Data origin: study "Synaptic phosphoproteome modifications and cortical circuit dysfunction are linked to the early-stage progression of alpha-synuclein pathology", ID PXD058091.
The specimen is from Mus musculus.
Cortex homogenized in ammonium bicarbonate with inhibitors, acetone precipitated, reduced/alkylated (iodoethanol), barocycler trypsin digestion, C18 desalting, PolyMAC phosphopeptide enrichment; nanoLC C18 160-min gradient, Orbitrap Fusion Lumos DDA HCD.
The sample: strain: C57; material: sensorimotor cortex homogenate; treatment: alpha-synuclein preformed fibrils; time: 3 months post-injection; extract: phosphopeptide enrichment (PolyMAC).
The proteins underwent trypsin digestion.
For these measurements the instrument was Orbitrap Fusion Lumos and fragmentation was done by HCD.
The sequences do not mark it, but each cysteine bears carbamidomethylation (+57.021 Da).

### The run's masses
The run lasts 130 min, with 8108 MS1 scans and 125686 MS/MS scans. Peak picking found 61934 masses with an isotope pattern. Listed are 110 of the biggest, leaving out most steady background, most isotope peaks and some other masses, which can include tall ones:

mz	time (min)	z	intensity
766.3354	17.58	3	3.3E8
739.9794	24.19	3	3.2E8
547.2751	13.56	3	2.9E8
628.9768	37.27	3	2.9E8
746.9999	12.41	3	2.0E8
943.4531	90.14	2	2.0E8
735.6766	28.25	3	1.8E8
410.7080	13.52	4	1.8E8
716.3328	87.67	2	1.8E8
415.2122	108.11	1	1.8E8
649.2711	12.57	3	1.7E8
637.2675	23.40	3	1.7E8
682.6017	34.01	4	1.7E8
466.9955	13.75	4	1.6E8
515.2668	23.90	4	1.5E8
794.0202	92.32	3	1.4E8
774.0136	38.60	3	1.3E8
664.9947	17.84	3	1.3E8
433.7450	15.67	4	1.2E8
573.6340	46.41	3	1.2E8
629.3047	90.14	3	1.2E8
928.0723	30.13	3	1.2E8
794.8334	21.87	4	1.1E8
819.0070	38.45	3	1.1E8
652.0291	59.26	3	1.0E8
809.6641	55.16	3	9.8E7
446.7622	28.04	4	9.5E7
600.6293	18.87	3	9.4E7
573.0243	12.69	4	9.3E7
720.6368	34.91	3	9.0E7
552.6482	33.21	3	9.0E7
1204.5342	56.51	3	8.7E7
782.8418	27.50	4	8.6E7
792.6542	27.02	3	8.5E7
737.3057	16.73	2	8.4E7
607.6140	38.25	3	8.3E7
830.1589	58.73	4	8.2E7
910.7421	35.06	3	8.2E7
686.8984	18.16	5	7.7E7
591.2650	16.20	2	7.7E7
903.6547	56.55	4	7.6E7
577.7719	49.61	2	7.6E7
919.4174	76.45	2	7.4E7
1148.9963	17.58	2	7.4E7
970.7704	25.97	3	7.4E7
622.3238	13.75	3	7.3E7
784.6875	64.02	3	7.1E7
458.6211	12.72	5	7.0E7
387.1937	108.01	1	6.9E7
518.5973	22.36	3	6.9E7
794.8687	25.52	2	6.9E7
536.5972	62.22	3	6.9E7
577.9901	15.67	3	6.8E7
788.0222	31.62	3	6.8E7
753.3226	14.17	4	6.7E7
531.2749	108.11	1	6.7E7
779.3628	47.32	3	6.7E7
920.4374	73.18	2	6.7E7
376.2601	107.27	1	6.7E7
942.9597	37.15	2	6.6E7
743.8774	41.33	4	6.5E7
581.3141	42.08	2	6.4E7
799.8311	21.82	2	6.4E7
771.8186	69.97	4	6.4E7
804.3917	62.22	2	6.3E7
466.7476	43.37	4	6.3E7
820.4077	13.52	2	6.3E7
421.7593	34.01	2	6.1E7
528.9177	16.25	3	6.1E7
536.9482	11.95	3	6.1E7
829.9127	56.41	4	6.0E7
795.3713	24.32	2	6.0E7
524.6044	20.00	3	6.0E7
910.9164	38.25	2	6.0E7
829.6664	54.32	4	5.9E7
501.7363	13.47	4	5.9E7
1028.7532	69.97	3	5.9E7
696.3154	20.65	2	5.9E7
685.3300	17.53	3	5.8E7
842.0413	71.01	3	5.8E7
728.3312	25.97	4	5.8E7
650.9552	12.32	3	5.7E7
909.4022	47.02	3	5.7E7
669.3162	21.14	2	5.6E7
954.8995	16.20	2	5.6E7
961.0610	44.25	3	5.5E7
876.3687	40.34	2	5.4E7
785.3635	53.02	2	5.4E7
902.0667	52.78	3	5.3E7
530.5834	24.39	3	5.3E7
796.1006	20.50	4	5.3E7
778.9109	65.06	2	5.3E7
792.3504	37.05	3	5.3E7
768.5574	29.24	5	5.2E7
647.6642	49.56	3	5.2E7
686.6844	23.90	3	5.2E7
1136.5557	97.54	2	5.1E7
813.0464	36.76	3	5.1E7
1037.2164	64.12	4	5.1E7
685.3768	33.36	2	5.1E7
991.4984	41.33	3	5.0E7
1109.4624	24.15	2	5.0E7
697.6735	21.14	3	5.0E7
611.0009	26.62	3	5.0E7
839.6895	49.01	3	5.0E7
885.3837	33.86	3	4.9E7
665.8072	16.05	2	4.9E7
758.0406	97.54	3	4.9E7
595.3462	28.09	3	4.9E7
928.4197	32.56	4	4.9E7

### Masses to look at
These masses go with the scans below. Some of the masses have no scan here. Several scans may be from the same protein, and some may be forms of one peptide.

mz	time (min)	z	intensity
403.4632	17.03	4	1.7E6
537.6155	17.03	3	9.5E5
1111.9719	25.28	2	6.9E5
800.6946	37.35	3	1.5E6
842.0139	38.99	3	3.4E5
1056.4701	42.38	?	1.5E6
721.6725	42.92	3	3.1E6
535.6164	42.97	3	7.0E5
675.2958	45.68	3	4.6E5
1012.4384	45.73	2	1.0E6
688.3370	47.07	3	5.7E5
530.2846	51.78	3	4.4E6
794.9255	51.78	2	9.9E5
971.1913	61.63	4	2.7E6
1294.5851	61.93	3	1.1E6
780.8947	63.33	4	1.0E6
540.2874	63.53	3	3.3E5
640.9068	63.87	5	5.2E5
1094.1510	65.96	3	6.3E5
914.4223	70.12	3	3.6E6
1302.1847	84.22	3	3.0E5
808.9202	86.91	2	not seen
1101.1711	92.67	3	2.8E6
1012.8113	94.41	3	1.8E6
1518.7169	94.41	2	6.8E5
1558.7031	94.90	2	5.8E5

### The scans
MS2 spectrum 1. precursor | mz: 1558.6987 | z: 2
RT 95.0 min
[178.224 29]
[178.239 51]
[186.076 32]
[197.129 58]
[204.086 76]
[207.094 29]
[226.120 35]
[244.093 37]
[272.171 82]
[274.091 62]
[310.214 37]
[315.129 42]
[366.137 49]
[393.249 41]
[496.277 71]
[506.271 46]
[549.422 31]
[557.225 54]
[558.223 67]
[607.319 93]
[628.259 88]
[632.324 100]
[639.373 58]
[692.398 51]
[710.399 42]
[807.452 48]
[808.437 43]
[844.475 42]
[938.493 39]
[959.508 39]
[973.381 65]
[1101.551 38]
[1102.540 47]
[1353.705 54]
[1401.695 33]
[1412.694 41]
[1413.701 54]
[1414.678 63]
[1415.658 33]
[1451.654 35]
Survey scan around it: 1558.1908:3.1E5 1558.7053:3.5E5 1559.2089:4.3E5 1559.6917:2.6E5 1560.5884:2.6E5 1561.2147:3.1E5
Identified fragments: 310.214 = internal LPV, 496.277 = b5, 632.324 = y5, 639.373 = internal PVITID, 692.398 = b7-H2O, 710.399 = b7, 844.475 = y7, 959.508 = y8, 1353.705 = y12-H3PO4, 1451.654 = y12
Peptide matches: {"ADLPVITIDPAS[+79.9663]PQS[+79.9663]PES[+79.9663]VDLVNEELK": 0.50}

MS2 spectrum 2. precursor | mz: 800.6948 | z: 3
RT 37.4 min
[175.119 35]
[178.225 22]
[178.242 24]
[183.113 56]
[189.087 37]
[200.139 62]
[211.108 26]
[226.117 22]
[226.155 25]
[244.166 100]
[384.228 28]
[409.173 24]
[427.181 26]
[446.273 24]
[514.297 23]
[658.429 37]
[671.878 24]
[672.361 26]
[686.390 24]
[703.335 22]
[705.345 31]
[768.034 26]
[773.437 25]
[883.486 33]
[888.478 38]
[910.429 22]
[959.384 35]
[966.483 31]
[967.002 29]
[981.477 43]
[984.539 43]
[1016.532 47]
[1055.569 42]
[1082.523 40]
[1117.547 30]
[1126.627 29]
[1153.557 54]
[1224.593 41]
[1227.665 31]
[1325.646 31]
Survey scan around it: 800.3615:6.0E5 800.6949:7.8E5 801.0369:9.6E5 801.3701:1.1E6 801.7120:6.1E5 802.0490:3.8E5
Identified fragments: 175.119 = y1, 189.087 = b2, 446.273 = y4, 658.429 = y6, 671.878 = y12++, 773.437 = y7, 888.478 = y8, 966.483 = y19-H3PO4++, 1016.532 = y9, 1126.627 = y10-H2O, 1227.665 = y11-H2O
Peptide matches: {"TST[+79.9663]PTGHGAS[+79.9663]PTKQDDLVISAR selected as M+1": 0.60, "TSTPT[+79.9663]GHGAS[+79.9663]PTKQDDLVISAR selected as M+1": 0.10, "TST[+79.9663]PT[+79.9663]GHGASPTKQDDLVISAR selected as M+1": 0.10}
Positional isomers that this scan does not fully resolve.

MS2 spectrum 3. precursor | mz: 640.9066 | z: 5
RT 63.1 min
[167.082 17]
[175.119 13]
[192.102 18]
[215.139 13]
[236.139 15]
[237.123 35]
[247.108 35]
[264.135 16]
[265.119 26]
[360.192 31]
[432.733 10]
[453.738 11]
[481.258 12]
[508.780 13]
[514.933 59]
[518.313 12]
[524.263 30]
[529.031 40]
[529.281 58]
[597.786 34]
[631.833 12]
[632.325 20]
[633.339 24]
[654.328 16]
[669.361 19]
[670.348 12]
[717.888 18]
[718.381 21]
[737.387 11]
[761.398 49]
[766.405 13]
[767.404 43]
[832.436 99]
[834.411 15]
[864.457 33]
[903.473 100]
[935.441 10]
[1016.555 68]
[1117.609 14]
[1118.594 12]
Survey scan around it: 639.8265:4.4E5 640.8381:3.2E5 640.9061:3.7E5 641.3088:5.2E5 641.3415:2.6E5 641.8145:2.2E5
Identified fragments: 432.733 = y8++, 481.258 = y9++, 597.786 = b10++, 654.328 = b11++, 669.361 = y13-H3PO4++, 670.348 = y6, 717.888 = y14-H3PO4++, 767.404 = y7, 834.411 = b15-H3PO4++, 864.457 = y8
Peptide matches: {"VKEVHDELEDLPS[+79.9663]PPPPLS[+79.9663]PPPTTSPHK": 0.90}
Probably mixed in: YTLAAQDLVMR, charge 2, m/z 640.84; its peaks: 175.119 = y1, 265.119 = b2, 518.313 = y4, 633.339 = y5, 761.398 = y6, 832.436 = y7, 903.473 = y8, 1016.555 = y9, 1117.609 = y10

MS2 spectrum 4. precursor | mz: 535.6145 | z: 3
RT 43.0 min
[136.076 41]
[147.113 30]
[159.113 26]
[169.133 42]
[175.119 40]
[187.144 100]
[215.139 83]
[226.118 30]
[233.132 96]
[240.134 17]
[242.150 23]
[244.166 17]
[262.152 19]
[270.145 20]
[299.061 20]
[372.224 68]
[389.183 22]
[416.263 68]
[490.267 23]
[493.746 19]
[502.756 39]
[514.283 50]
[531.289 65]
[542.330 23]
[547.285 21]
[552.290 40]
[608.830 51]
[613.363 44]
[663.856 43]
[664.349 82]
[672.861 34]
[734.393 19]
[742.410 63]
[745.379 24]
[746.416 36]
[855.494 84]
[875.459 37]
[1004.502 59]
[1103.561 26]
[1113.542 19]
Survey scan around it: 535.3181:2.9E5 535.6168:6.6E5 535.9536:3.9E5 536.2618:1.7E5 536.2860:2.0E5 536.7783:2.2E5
Identified fragments: 175.119 = y1, 233.132 = a2, 242.150 = internal LQ, 389.183 = b3, 416.263 = y4, 493.746 = y9-H2O++, 502.756 = y9++, 514.283 = prec-CH4SO+++, 531.289 = y5, 552.290 = y10++, 608.830 = y11++, 663.856 = y12-H2O++, 664.349 = y12-NH3++, 672.861 = y12++, 746.416 = y7, 875.459 = y8, 1004.502 = y9, 1103.561 = y10
Peptide matches: {"M[+15.9949]LQLVEESKDAGIR": 0.99}

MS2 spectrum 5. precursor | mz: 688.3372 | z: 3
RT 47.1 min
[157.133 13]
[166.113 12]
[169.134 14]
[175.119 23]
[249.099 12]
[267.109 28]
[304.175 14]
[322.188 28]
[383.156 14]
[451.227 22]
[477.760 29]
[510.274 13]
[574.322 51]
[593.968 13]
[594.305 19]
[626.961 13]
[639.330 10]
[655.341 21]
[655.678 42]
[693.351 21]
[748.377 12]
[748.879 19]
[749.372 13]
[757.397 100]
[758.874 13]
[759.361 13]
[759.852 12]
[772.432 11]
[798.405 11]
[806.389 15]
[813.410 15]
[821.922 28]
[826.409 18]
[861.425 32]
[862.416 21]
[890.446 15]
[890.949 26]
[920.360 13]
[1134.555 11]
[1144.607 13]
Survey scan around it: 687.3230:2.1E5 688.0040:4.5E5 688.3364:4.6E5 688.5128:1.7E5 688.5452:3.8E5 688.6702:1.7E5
Identified fragments: 157.133 = a2, 304.175 = b3-H2O, 322.188 = b3, 451.227 = b4, 574.322 = y9++, 655.341 = prec-H3PO4+++, 655.678 = prec-H3PO4+++ M+1, 757.397 = y13-H3PO4++, 806.389 = y13++, 821.922 = y14-H3PO4++, 890.446 = y15-H3PO4++, 890.949 = y15-H3PO4++ M+1
Peptide matches: {"AIHEPAES[+79.9663]PREFFRPAK selected as M+1": 0.90}

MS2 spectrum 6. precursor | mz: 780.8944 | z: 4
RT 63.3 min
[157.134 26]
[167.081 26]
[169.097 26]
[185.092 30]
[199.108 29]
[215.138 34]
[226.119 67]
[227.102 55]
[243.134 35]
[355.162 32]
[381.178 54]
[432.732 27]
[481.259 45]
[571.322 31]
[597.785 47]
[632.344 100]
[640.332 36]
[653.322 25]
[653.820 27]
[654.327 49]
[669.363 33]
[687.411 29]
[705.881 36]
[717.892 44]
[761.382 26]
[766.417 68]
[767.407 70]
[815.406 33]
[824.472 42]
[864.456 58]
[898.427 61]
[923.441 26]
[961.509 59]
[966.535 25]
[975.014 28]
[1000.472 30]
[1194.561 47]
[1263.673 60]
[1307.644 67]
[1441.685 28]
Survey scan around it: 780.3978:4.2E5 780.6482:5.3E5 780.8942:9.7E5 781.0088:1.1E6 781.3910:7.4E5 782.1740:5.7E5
Against scan 3, this peptide measures about 79.95 Da lighter. The peaks in common include that scan's b10++, b11++, y7, y8, y8++ and y9++.
Identified fragments: 167.081 = internal PS-H2O, 185.092 = internal PS, 199.108 = internal PT, 215.138 = internal EL-CO, 226.119 = y4-NH3++, 243.134 = internal EL, 432.732 = y8++, 481.259 = y9++, 597.785 = b10++, 653.322 = y6-NH3, 654.327 = b11++, 669.363 = y13-H3PO4++, 717.892 = y14-H3PO4++, 766.417 = y15-H3PO4++, 767.407 = y7, 815.406 = y15++, 864.456 = y8, 961.509 = y9, 1194.561 = b10, 1307.644 = b11
Peptide matches: {"VKEVHDELEDLPSPPPPLS[+79.9663]PPPTTSPHK": 0.90}

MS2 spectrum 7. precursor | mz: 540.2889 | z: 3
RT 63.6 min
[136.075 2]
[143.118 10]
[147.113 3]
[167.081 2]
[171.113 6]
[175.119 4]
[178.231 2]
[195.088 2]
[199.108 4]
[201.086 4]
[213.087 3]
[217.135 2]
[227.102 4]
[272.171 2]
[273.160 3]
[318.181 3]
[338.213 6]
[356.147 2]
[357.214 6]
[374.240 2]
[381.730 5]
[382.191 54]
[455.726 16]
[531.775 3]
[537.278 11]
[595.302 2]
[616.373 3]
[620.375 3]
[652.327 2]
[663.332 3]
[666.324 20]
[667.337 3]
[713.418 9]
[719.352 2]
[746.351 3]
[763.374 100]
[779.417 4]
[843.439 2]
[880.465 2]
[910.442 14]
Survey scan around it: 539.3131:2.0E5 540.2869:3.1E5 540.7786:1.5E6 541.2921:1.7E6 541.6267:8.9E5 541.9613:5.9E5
Identified fragments: 147.113 = y1, 201.086 = b2, 357.214 = y6++, 374.240 = y3, 616.373 = y5, 713.418 = y6, 880.465 = y8-NH3
Peptide matches: {"EALKIS[+79.9663]PSPELNLK": 0.75, "EALKISPS[+79.9663]PELNLK": 0.15}
Positional isomers that this scan does not fully resolve.
Probably mixed in: GLFPENFTR, charge 2, m/z 540.78; its peaks: 171.113 = b2, 175.119 = y1, 318.181 = b3, 537.278 = y4, 666.324 = y5, 763.374 = y6, 910.442 = y7

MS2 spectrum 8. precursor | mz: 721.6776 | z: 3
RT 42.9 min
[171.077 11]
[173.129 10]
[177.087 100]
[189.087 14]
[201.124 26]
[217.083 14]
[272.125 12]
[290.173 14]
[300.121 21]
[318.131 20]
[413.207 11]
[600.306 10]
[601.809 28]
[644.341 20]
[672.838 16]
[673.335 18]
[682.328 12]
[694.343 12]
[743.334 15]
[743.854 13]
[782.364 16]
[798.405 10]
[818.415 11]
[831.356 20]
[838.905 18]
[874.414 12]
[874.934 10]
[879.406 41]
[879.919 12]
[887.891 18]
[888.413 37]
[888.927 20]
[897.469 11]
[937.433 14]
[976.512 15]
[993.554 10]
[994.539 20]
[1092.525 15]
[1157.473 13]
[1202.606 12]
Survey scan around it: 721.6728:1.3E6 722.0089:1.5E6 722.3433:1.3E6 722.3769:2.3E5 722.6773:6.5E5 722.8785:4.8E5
Identified fragments: 171.077 = b2-H2O, 173.129 = internal IS-CO, 177.087 = y2, 189.087 = b2, 201.124 = internal IS, 272.125 = b3-H3PO4, 290.173 = y3, 782.364 = b16-H3PO4++, 798.405 = y16++, 831.356 = b16++, 838.905 = b17-H3PO4++, 879.406 = b10-H3PO4, 887.891 = b17++, 888.927 = y18-NH3++, 897.469 = y18++, 937.433 = b18++, 1157.473 = b12-H2O
Peptide matches: {"TST[+79.9663]PTGHGASPTKQDDLVISA": 0.50, "TSTPTGHGAS[+79.9663]PTKQDDLVISA": 0.25, "TS[+79.9663]TPTGHGASPTKQDDLVISA": 0.05}
Positional isomers that this scan does not fully resolve.

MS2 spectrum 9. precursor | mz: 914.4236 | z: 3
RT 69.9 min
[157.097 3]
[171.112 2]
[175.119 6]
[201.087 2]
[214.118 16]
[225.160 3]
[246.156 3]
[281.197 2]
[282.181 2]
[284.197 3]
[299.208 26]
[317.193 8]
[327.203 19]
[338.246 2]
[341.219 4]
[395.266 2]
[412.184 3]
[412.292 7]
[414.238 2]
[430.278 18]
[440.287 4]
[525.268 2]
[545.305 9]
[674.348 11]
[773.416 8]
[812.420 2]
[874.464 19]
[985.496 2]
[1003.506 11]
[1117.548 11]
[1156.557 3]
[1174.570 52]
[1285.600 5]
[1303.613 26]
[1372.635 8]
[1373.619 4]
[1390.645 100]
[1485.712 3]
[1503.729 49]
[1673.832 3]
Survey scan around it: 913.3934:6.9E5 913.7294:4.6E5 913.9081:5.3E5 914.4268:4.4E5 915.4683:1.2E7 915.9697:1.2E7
Identified fragments: none
Peptide matches: unidentified

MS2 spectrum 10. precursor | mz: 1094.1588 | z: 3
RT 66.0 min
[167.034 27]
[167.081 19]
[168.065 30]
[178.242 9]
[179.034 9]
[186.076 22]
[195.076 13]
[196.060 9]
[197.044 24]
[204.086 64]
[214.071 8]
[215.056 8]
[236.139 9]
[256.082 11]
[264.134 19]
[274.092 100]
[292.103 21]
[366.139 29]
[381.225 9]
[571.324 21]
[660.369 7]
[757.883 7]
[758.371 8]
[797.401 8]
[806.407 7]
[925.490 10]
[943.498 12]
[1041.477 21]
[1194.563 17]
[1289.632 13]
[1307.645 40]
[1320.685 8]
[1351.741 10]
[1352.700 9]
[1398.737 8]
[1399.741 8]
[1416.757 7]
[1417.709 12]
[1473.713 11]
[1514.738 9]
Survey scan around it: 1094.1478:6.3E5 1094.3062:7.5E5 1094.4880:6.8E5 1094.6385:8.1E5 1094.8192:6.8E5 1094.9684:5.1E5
Identified fragments: 381.225 = y3, 757.883 = y14-H3PO4++, 806.407 = y15-H3PO4++, 943.498 = y9-H3PO4, 1041.477 = y9, 1194.563 = b10, 1289.632 = b11-H2O, 1307.645 = b11, 1417.709 = y13-H3PO4, 1473.713 = b13-H3PO4, 1514.738 = y14-H3PO4
Peptide matches: {"VKEVHDELEDLPS[+79.9663]PPPPLS[+79.9663]PPPTTS[+79.9663]PHK": 0.70, "VKEVHDELEDLPS[+79.9663]PPPPLS[+79.9663]PPPT[+79.9663]TSPHK": 0.10, "VKEVHDELEDLPS[+79.9663]PPPPLS[+79.9663]PPPTT[+79.9663]SPHK": 0.10}
Positional isomers that this scan does not fully resolve.

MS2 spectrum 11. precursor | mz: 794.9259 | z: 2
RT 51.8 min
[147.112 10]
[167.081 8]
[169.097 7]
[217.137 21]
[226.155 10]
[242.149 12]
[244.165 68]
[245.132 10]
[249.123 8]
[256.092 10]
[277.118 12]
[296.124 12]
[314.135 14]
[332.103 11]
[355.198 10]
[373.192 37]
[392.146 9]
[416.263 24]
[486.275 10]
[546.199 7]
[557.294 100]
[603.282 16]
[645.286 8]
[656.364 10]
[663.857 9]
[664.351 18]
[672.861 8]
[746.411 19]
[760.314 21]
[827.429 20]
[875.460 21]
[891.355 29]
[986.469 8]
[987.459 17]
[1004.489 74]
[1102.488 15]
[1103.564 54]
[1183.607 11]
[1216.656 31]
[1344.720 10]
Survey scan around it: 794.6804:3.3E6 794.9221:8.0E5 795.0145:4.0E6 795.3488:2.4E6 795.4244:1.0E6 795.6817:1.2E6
Relative to scan 4, the neutral mass is about 15.98 Da lighter. Shared peaks include scan 4's y4, y7, y8, y10 and y12++. Moved by the same mass: that scan's b3 to 373.192.
Identified fragments: 217.137 = a2, 242.149 = internal LQ, 245.132 = b2, 373.192 = b3, 416.263 = y4, 486.275 = b4, 663.857 = y12-H2O++, 664.351 = y12-NH3++, 672.861 = y12++, 746.411 = y7, 875.460 = y8, 1103.564 = y10, 1216.656 = y11, 1344.720 = y12
Peptide matches: {"MLQLVEESKDAGIR": 0.99}
Probably mixed in: DSAQKDDMIFEDCGNVPSEPK, charge 3, m/z 794.68; its peaks: 147.112 = y1, 244.165 = y2, 557.294 = y5, 645.286 = b6, 656.364 = y6, 760.314 = b7, 827.429 = y8, 891.355 = b8, 987.459 = y9, 1102.488 = y10

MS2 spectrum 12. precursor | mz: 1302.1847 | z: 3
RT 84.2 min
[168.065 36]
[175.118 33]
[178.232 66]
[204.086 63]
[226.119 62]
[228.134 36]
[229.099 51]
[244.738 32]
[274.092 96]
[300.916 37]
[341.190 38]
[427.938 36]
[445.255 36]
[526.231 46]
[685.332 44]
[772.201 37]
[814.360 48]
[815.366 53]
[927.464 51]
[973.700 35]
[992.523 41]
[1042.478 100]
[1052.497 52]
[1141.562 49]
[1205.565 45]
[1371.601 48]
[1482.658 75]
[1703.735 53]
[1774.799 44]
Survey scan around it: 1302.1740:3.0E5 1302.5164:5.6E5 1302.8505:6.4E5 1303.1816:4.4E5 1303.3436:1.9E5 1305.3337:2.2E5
Identified fragments: 226.119 = internal PQ, 228.134 = internal LGG, 229.099 = internal PM, 341.190 = y3, 526.231 = b5, 685.332 = y6, 814.360 = y7, 815.366 = y14-NH3++, 927.464 = y8, 1042.478 = y9, 1141.562 = y10, 1371.601 = y12, 1482.658 = y13-NH3, 1703.735 = y15, 1774.799 = y16
Peptide matches: {"GPQQDS[+79.9663]DS[+79.9663]DDGEALGGNPMVAGFQDDVDIEDQTHGK": 0.90}

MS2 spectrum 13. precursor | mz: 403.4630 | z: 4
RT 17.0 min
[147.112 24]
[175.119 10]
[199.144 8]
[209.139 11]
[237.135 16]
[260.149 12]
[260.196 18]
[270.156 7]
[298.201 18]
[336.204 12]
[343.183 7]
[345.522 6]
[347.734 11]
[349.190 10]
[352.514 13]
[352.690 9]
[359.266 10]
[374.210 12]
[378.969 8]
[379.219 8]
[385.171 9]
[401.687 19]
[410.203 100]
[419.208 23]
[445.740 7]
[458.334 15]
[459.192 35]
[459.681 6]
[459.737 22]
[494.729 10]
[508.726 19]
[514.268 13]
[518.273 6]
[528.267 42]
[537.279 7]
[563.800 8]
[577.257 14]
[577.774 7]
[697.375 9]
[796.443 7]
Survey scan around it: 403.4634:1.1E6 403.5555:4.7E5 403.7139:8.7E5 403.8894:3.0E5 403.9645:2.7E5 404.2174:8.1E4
Identified fragments: 147.112 = y1, 199.144 = internal VV, 209.139 = internal VH-CO, 237.135 = internal VH, 260.149 = b4-H3PO4++, 260.196 = y2, 298.201 = y5++, 336.204 = internal VHV, 347.734 = y6++, 352.690 = b6-H3PO4++, 359.266 = y3, 378.969 = prec-H3PO4++++, 379.219 = prec-H3PO4++++ M+1, 385.171 = b9+++, 410.203 = b7-H3PO4++, 458.334 = y4, 459.192 = b7++, 459.737 = b8-H3PO4++, 508.726 = b8++, 528.267 = b9-H3PO4++, 577.257 = b9++
Peptide matches: {"RRHS[+79.9663]GQDVHVVLK": 0.99}

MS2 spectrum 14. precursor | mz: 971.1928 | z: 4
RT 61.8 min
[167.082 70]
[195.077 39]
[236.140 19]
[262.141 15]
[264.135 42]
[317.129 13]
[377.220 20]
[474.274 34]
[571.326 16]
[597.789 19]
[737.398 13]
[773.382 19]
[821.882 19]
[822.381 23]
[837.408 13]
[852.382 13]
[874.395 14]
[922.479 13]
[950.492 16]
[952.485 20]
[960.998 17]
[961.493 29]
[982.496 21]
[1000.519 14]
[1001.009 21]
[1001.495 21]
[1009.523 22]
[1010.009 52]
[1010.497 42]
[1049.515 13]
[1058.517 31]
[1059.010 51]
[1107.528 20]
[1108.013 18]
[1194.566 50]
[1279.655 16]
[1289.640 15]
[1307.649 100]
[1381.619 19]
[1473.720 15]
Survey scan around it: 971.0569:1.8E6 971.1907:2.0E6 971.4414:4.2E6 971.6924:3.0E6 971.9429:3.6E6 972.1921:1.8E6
Compared with scan 6, this peptide measures about 761.19 Da heavier. Shared peaks include scan 6's b10, b10++ and b11.
Identified fragments: 262.141 = y2, 597.789 = b10++, 821.882 = y14++, 822.381 = y14++ M+1, 837.408 = b7, 874.395 = b15-H2O++, 950.492 = b8, 982.496 = y8, 1058.517 = y19-H3PO4++, 1059.010 = y19-H3PO4++ M+1, 1194.566 = b10, 1279.655 = a11, 1289.640 = b11-H2O, 1307.649 = b11, 1473.720 = b13-H3PO4
Peptide matches: {"VKEVHDELEDLPS[+79.9663]PPPPLS[+79.9663]PPPTTS[+79.9663]PHKQTEDK": 0.70, "VKEVHDELEDLPS[+79.9663]PPPPLS[+79.9663]PPPTT[+79.9663]SPHKQTEDK": 0.10, "VKEVHDELEDLPS[+79.9663]PPPPLS[+79.9663]PPPT[+79.9663]TSPHKQTEDK": 0.05}
Positional isomers that this scan does not fully resolve.

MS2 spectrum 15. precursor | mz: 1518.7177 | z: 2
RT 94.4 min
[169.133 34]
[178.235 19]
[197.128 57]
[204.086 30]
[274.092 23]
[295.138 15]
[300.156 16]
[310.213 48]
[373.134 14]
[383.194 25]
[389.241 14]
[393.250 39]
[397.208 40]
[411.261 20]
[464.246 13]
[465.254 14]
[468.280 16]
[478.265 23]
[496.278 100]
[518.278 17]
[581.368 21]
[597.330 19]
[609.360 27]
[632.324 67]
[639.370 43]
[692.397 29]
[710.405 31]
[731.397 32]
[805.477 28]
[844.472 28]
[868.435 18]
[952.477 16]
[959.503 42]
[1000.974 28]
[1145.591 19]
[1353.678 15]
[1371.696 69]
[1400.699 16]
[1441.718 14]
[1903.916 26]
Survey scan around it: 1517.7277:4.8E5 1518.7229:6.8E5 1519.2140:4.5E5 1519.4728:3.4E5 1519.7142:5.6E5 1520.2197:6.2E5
Identified fragments: 169.133 = internal PV-CO, 197.128 = internal PV, 300.156 = b3, 310.213 = internal LPV, 373.134 = internal NEE, 389.241 = y3, 397.208 = b4, 411.261 = internal PVIT, 468.280 = a5, 478.265 = b5-H2O, 496.278 = b5, 518.278 = y4, 581.368 = a6, 609.360 = b6, 632.324 = y5, 639.370 = internal PVITID, 692.397 = b7-H2O, 710.405 = b7, 731.397 = y6, 805.477 = b8-H2O, 844.472 = y7, 959.503 = y8, 1000.974 = y18-H3PO4++, 1145.591 = y10, 1353.678 = y12-H2O, 1371.696 = y12
Peptide matches: {"ADLPVITIDPAS[+79.9663]PQS[+79.9663]PESVDLVNEELK": 0.98}

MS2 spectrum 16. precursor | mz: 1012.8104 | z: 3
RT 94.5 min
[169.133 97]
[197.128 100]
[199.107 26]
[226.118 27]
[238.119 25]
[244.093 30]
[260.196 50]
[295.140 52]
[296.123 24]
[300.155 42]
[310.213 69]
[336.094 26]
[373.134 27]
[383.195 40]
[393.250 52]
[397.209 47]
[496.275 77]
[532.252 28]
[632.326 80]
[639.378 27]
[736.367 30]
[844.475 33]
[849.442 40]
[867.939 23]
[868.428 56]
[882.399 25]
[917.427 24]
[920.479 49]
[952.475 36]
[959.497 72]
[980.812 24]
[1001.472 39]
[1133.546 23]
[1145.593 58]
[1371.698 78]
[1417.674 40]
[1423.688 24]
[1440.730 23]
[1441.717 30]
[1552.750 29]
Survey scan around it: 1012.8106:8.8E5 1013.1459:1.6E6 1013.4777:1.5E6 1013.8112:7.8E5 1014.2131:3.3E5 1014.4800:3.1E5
Same neutral mass as scan 15, at another charge and at about the same time. Recurring here: scan 15's b3, b4, b5, y5, y7, y8, y10 and y12.
Identified fragments: 260.196 = y2, 300.155 = b3, 310.213 = internal LPV, 336.094 = internal PAS[+79.9663], 373.134 = internal NEE, 397.209 = b4, 496.275 = b5, 632.326 = y5, 844.475 = y7, 882.399 = y15++, 959.497 = y8, 1145.593 = y10, 1371.698 = y12, 1440.730 = y13-H3PO4
Peptide matches: {"ADLPVITIDPAS[+79.9663]PQS[+79.9663]PESVDLVNEELK": 0.65, "ADLPVIT[+79.9663]IDPASPQS[+79.9663]PESVDLVNEELK": 0.20}
Positional isomers that this scan does not fully resolve.

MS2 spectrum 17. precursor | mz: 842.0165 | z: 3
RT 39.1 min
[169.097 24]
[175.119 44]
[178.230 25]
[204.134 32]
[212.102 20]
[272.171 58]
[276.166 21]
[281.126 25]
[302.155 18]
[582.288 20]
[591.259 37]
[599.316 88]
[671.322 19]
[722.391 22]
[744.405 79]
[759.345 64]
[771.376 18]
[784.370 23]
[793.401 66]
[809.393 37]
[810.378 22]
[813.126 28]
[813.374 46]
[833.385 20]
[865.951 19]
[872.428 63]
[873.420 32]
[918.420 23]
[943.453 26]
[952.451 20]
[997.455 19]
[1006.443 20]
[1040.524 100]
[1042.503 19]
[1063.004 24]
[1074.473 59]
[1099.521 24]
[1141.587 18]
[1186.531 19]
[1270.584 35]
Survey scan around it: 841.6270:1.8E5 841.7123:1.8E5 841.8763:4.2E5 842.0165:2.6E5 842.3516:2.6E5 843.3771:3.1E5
Identified fragments: 175.119 = y1, 212.102 = internal GPG, 272.171 = y2, 591.259 = b5, 872.428 = y7, 918.420 = y18-H3PO4++, 1074.473 = y9, 1270.584 = y11
Peptide matches: {"SSCKQPGMGPGS[+79.9663]PVSDVDQEEPR": 0.85}

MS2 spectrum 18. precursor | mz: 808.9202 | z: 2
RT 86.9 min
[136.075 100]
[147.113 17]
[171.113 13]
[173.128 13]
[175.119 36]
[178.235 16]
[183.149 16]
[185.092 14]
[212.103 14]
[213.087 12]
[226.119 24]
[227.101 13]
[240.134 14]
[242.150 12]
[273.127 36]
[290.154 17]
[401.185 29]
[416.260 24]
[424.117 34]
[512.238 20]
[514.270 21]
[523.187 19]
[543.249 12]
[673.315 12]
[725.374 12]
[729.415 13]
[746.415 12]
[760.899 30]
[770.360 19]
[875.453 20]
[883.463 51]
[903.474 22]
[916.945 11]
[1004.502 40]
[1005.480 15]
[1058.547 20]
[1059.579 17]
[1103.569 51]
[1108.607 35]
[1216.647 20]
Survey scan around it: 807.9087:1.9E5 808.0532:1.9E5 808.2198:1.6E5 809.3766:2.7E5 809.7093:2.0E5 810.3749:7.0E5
Against scan 11, this peptide measures about 27.99 Da heavier. The peaks in common include scan 11's y4, y7, y8, y10 and y11. Shifted by that mass: scan 11's b2 to 273.127, b3 to 401.185, b4 to 514.270.
Identified fragments: 175.119 = y1, 242.150 = internal AGI, 273.127 = b2, 401.185 = b3, 416.260 = y4, 514.270 = b4, 746.415 = y7, 875.453 = y8, 1004.502 = y9, 1103.569 = y10, 1216.647 = y11
Peptide matches: {"[+27.9949]-MLQLVEESKDAGIR": 0.65}

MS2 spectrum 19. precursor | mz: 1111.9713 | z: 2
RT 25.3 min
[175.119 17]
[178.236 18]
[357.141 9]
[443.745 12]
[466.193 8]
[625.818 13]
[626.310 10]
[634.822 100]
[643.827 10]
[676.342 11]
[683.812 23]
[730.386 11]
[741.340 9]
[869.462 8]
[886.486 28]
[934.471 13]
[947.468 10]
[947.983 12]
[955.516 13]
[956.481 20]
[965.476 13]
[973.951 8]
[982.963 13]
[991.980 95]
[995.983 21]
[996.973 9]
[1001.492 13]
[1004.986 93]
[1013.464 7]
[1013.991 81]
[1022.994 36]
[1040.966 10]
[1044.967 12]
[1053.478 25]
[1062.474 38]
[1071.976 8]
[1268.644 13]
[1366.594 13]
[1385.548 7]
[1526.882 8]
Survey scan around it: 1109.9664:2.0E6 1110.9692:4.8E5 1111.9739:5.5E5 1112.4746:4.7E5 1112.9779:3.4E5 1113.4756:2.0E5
Identified fragments: 175.119 = y1, 357.141 = b4-H2O, 634.822 = y12-H3PO4++, 683.812 = y12++, 869.462 = y8-NH3, 886.486 = y8, 955.516 = y9-H3PO4, 1053.478 = y9, 1268.644 = y12-H3PO4, 1366.594 = y12
Peptide matches: {"DTASLSTT[+79.9663]PSES[+79.9663]PRAQATSR": 0.35, "DTAS[+79.9663]LSTTPSES[+79.9663]PRAQATSR": 0.10, "DTASLS[+79.9663]TTPSES[+79.9663]PRAQATSR": 0.05}
Positional isomers that this scan does not fully resolve.

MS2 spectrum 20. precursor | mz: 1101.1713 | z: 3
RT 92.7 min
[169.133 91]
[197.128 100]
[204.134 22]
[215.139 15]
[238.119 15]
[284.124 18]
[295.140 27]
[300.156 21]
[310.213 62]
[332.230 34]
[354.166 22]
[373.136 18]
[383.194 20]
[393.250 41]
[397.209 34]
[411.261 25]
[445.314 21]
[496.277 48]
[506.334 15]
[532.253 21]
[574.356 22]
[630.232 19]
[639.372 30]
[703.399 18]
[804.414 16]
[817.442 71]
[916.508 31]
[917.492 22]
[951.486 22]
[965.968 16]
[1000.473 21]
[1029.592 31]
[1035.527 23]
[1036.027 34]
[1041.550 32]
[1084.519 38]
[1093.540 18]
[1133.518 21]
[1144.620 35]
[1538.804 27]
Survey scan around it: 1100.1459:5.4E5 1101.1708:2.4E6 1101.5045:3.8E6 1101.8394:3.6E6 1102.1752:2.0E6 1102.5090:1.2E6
Relative to scan 15, the neutral mass is about 265.07 Da heavier. The peaks in common include that scan's b3, b4 and b5.
Identified fragments: 204.134 = y2, 284.124 = internal DPA, 300.156 = b3, 310.213 = internal LPV, 332.230 = y3, 373.136 = internal NEE, 397.209 = b4, 411.261 = internal PVIT, 445.314 = y4, 496.277 = b5, 574.356 = y5, 639.372 = internal PVITID, 703.399 = y6, 817.442 = y7, 916.508 = y8, 965.968 = y17-H3PO4++, 1029.592 = y9, 1144.620 = y10, 1538.804 = y14-H3PO4
Peptide matches: {"ADLPVITIDPAS[+79.9663]PQS[+79.9663]PES[+79.9663]VDLVNEELKGK": 0.55, "ADLPVIT[+79.9663]IDPASPQS[+79.9663]PES[+79.9663]VDLVNEELKGK": 0.30, "ADLPVIT[+79.9663]IDPAS[+79.9663]PQS[+79.9663]PESVDLVNEELKGK": 0.05}
Positional isomers that this scan does not fully resolve.

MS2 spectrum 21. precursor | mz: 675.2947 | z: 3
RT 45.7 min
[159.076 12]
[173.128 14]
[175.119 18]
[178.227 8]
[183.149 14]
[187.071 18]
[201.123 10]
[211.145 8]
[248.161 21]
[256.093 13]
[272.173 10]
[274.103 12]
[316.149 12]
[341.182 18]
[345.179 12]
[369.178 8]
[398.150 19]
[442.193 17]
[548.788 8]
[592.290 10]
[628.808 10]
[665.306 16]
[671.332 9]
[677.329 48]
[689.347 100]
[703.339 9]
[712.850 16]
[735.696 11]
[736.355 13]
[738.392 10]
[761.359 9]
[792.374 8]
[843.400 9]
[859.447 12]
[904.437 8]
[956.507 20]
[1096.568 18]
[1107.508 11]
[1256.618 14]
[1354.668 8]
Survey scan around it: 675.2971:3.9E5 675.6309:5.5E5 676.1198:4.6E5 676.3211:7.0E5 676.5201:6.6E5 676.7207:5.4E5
Identified fragments: 159.076 = a2, 173.128 = internal SL-CO, 183.149 = internal LP-CO, 187.071 = b2, 201.123 = internal SL, 211.145 = internal LP, 248.161 = y2, 256.093 = b3-H2O, 274.103 = b3, 316.149 = internal DSL, 345.179 = y6++, 369.178 = b4-H2O, 442.193 = internal PTQD, 548.788 = y11-H3PO4++, 592.290 = y5, 628.808 = y12-H3PO4++, 671.332 = y6-H2O, 677.329 = y13-H3PO4++, 689.347 = y6, 712.850 = y14-H3PO4++, 859.447 = y8, 956.507 = y9, 1096.568 = y11-H3PO4
Peptide matches: {"ADSLDAPCAS[+79.9663]PGLPTQDTK": 0.99}

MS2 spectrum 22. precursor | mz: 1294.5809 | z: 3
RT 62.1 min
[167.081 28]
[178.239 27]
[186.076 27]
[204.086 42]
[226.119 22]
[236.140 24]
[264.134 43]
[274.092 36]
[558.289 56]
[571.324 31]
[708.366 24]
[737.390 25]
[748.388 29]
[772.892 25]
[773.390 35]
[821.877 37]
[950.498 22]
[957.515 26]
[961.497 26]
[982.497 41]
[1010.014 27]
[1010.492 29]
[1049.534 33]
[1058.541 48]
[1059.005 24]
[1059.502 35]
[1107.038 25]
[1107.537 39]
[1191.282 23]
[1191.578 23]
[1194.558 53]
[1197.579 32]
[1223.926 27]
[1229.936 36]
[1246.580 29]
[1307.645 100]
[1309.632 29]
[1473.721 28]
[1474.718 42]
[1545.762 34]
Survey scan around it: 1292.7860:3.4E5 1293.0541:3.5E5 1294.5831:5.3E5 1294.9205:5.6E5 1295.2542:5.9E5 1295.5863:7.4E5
Identified fragments: 708.366 = b6, 748.388 = y6, 772.892 = y14-H3PO4++, 773.390 = y14-H3PO4++ M+1, 821.877 = y14++, 950.498 = b8, 982.497 = y8, 1107.038 = y20-H3PO4++, 1107.537 = y20-H3PO4++ M+1, 1194.558 = b10, 1307.645 = b11, 1473.721 = b13-H3PO4, 1474.718 = b13-H3PO4 M+1
Peptide matches: {"VKEVHDELEDLPS[+79.9663]PPPPLS[+79.9663]PPPTTS[+79.9663]PHKQTEDK": 0.70, "VKEVHDELEDLPS[+79.9663]PPPPLS[+79.9663]PPPT[+79.9663]TSPHKQTEDK": 0.10, "VKEVHDELEDLPS[+79.9663]PPPPLS[+79.9663]PPPTT[+79.9663]SPHKQTEDK": 0.05}
Positional isomers that this scan does not fully resolve.

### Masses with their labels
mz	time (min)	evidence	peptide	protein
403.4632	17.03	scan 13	RRHS[+79.9663]GQDVHVVLK	Nsfl1c
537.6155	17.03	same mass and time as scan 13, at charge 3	RRHS[+79.9663]GQDVHVVLK	Nsfl1c
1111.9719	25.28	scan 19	DTASLSTT[+79.9663]PSES[+79.9663]PRAQATSR (only a guess)	Gphn, if the peptide is right
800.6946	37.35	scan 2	TST[+79.9663]PTGHGAS[+79.9663]PTKQDDLVISAR selected as M+1 (uncertain)	Dagla, if the peptide is right
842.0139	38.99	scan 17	SSCKQPGMGPGS[+79.9663]PVSDVDQEEPR	Plppr3
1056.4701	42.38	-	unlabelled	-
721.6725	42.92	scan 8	TST[+79.9663]PTGHGASPTKQDDLVISA (site uncertain)	Dagla
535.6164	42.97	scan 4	M[+15.9949]LQLVEESKDAGIR	Snap25
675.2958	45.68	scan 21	ADSLDAPCAS[+79.9663]PGLPTQDTK	Znf365
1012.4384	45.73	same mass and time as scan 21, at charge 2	ADSLDAPCAS[+79.9663]PGLPTQDTK	Znf365
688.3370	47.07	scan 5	AIHEPAES[+79.9663]PREFFRPAK selected as M+1	Znf365
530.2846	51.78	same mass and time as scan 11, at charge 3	MLQLVEESKDAGIR	Snap25
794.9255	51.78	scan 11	MLQLVEESKDAGIR	Snap25
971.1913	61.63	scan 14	VKEVHDELEDLPS[+79.9663]PPPPLS[+79.9663]PPPTTS[+79.9663]PHKQTEDK (site uncertain)	Gphn
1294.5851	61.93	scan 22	VKEVHDELEDLPS[+79.9663]PPPPLS[+79.9663]PPPTTS[+79.9663]PHKQTEDK (site uncertain)	Gphn
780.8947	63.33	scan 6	VKEVHDELEDLPSPPPPLS[+79.9663]PPPTTSPHK	Gphn
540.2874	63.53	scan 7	EALKIS[+79.9663]PSPELNLK (site uncertain)	Znf638
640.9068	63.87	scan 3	VKEVHDELEDLPS[+79.9663]PPPPLS[+79.9663]PPPTTSPHK	Gphn
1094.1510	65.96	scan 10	VKEVHDELEDLPS[+79.9663]PPPPLS[+79.9663]PPPTTS[+79.9663]PHK (site uncertain)	Gphn
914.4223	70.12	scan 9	unlabelled	-
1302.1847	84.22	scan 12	GPQQDS[+79.9663]DS[+79.9663]DDGEALGGNPMVAGFQDDVDIEDQTHGK	Rabl6
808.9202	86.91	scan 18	[+27.9949]-MLQLVEESKDAGIR (uncertain)	Snap25, if the peptide is right
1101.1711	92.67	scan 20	ADLPVITIDPAS[+79.9663]PQS[+79.9663]PES[+79.9663]VDLVNEELKGK (site uncertain)	Slc9a1
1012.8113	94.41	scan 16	ADLPVITIDPAS[+79.9663]PQS[+79.9663]PESVDLVNEELK (site uncertain)	Slc9a1
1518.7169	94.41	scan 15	ADLPVITIDPAS[+79.9663]PQS[+79.9663]PESVDLVNEELK	Slc9a1
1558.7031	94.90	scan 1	ADLPVITIDPAS[+79.9663]PQS[+79.9663]PES[+79.9663]VDLVNEELK (only a guess)	Slc9a1, if the peptide is right

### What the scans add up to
- Scans 3, 6, 10, 14 and 22: 2 peptides of Gephyrin (Gphn, Q8BUV3). These scans cover residues 176-208 of its 769 residues. Scan 19 may belong here too.
- Scans 5 and 21: 2 peptides of Protein ZNF365 (Znf365, Q8BG89). These scans cover residues 137-155 and 363-379 of its 408 residues.
- Scans 15, 16 and 20: 2 peptides of Sodium/hydrogen exchanger 1 (Slc9a1, Q61165). These scans cover residues 716-744 of its 820 residues. Scan 1 may belong here too.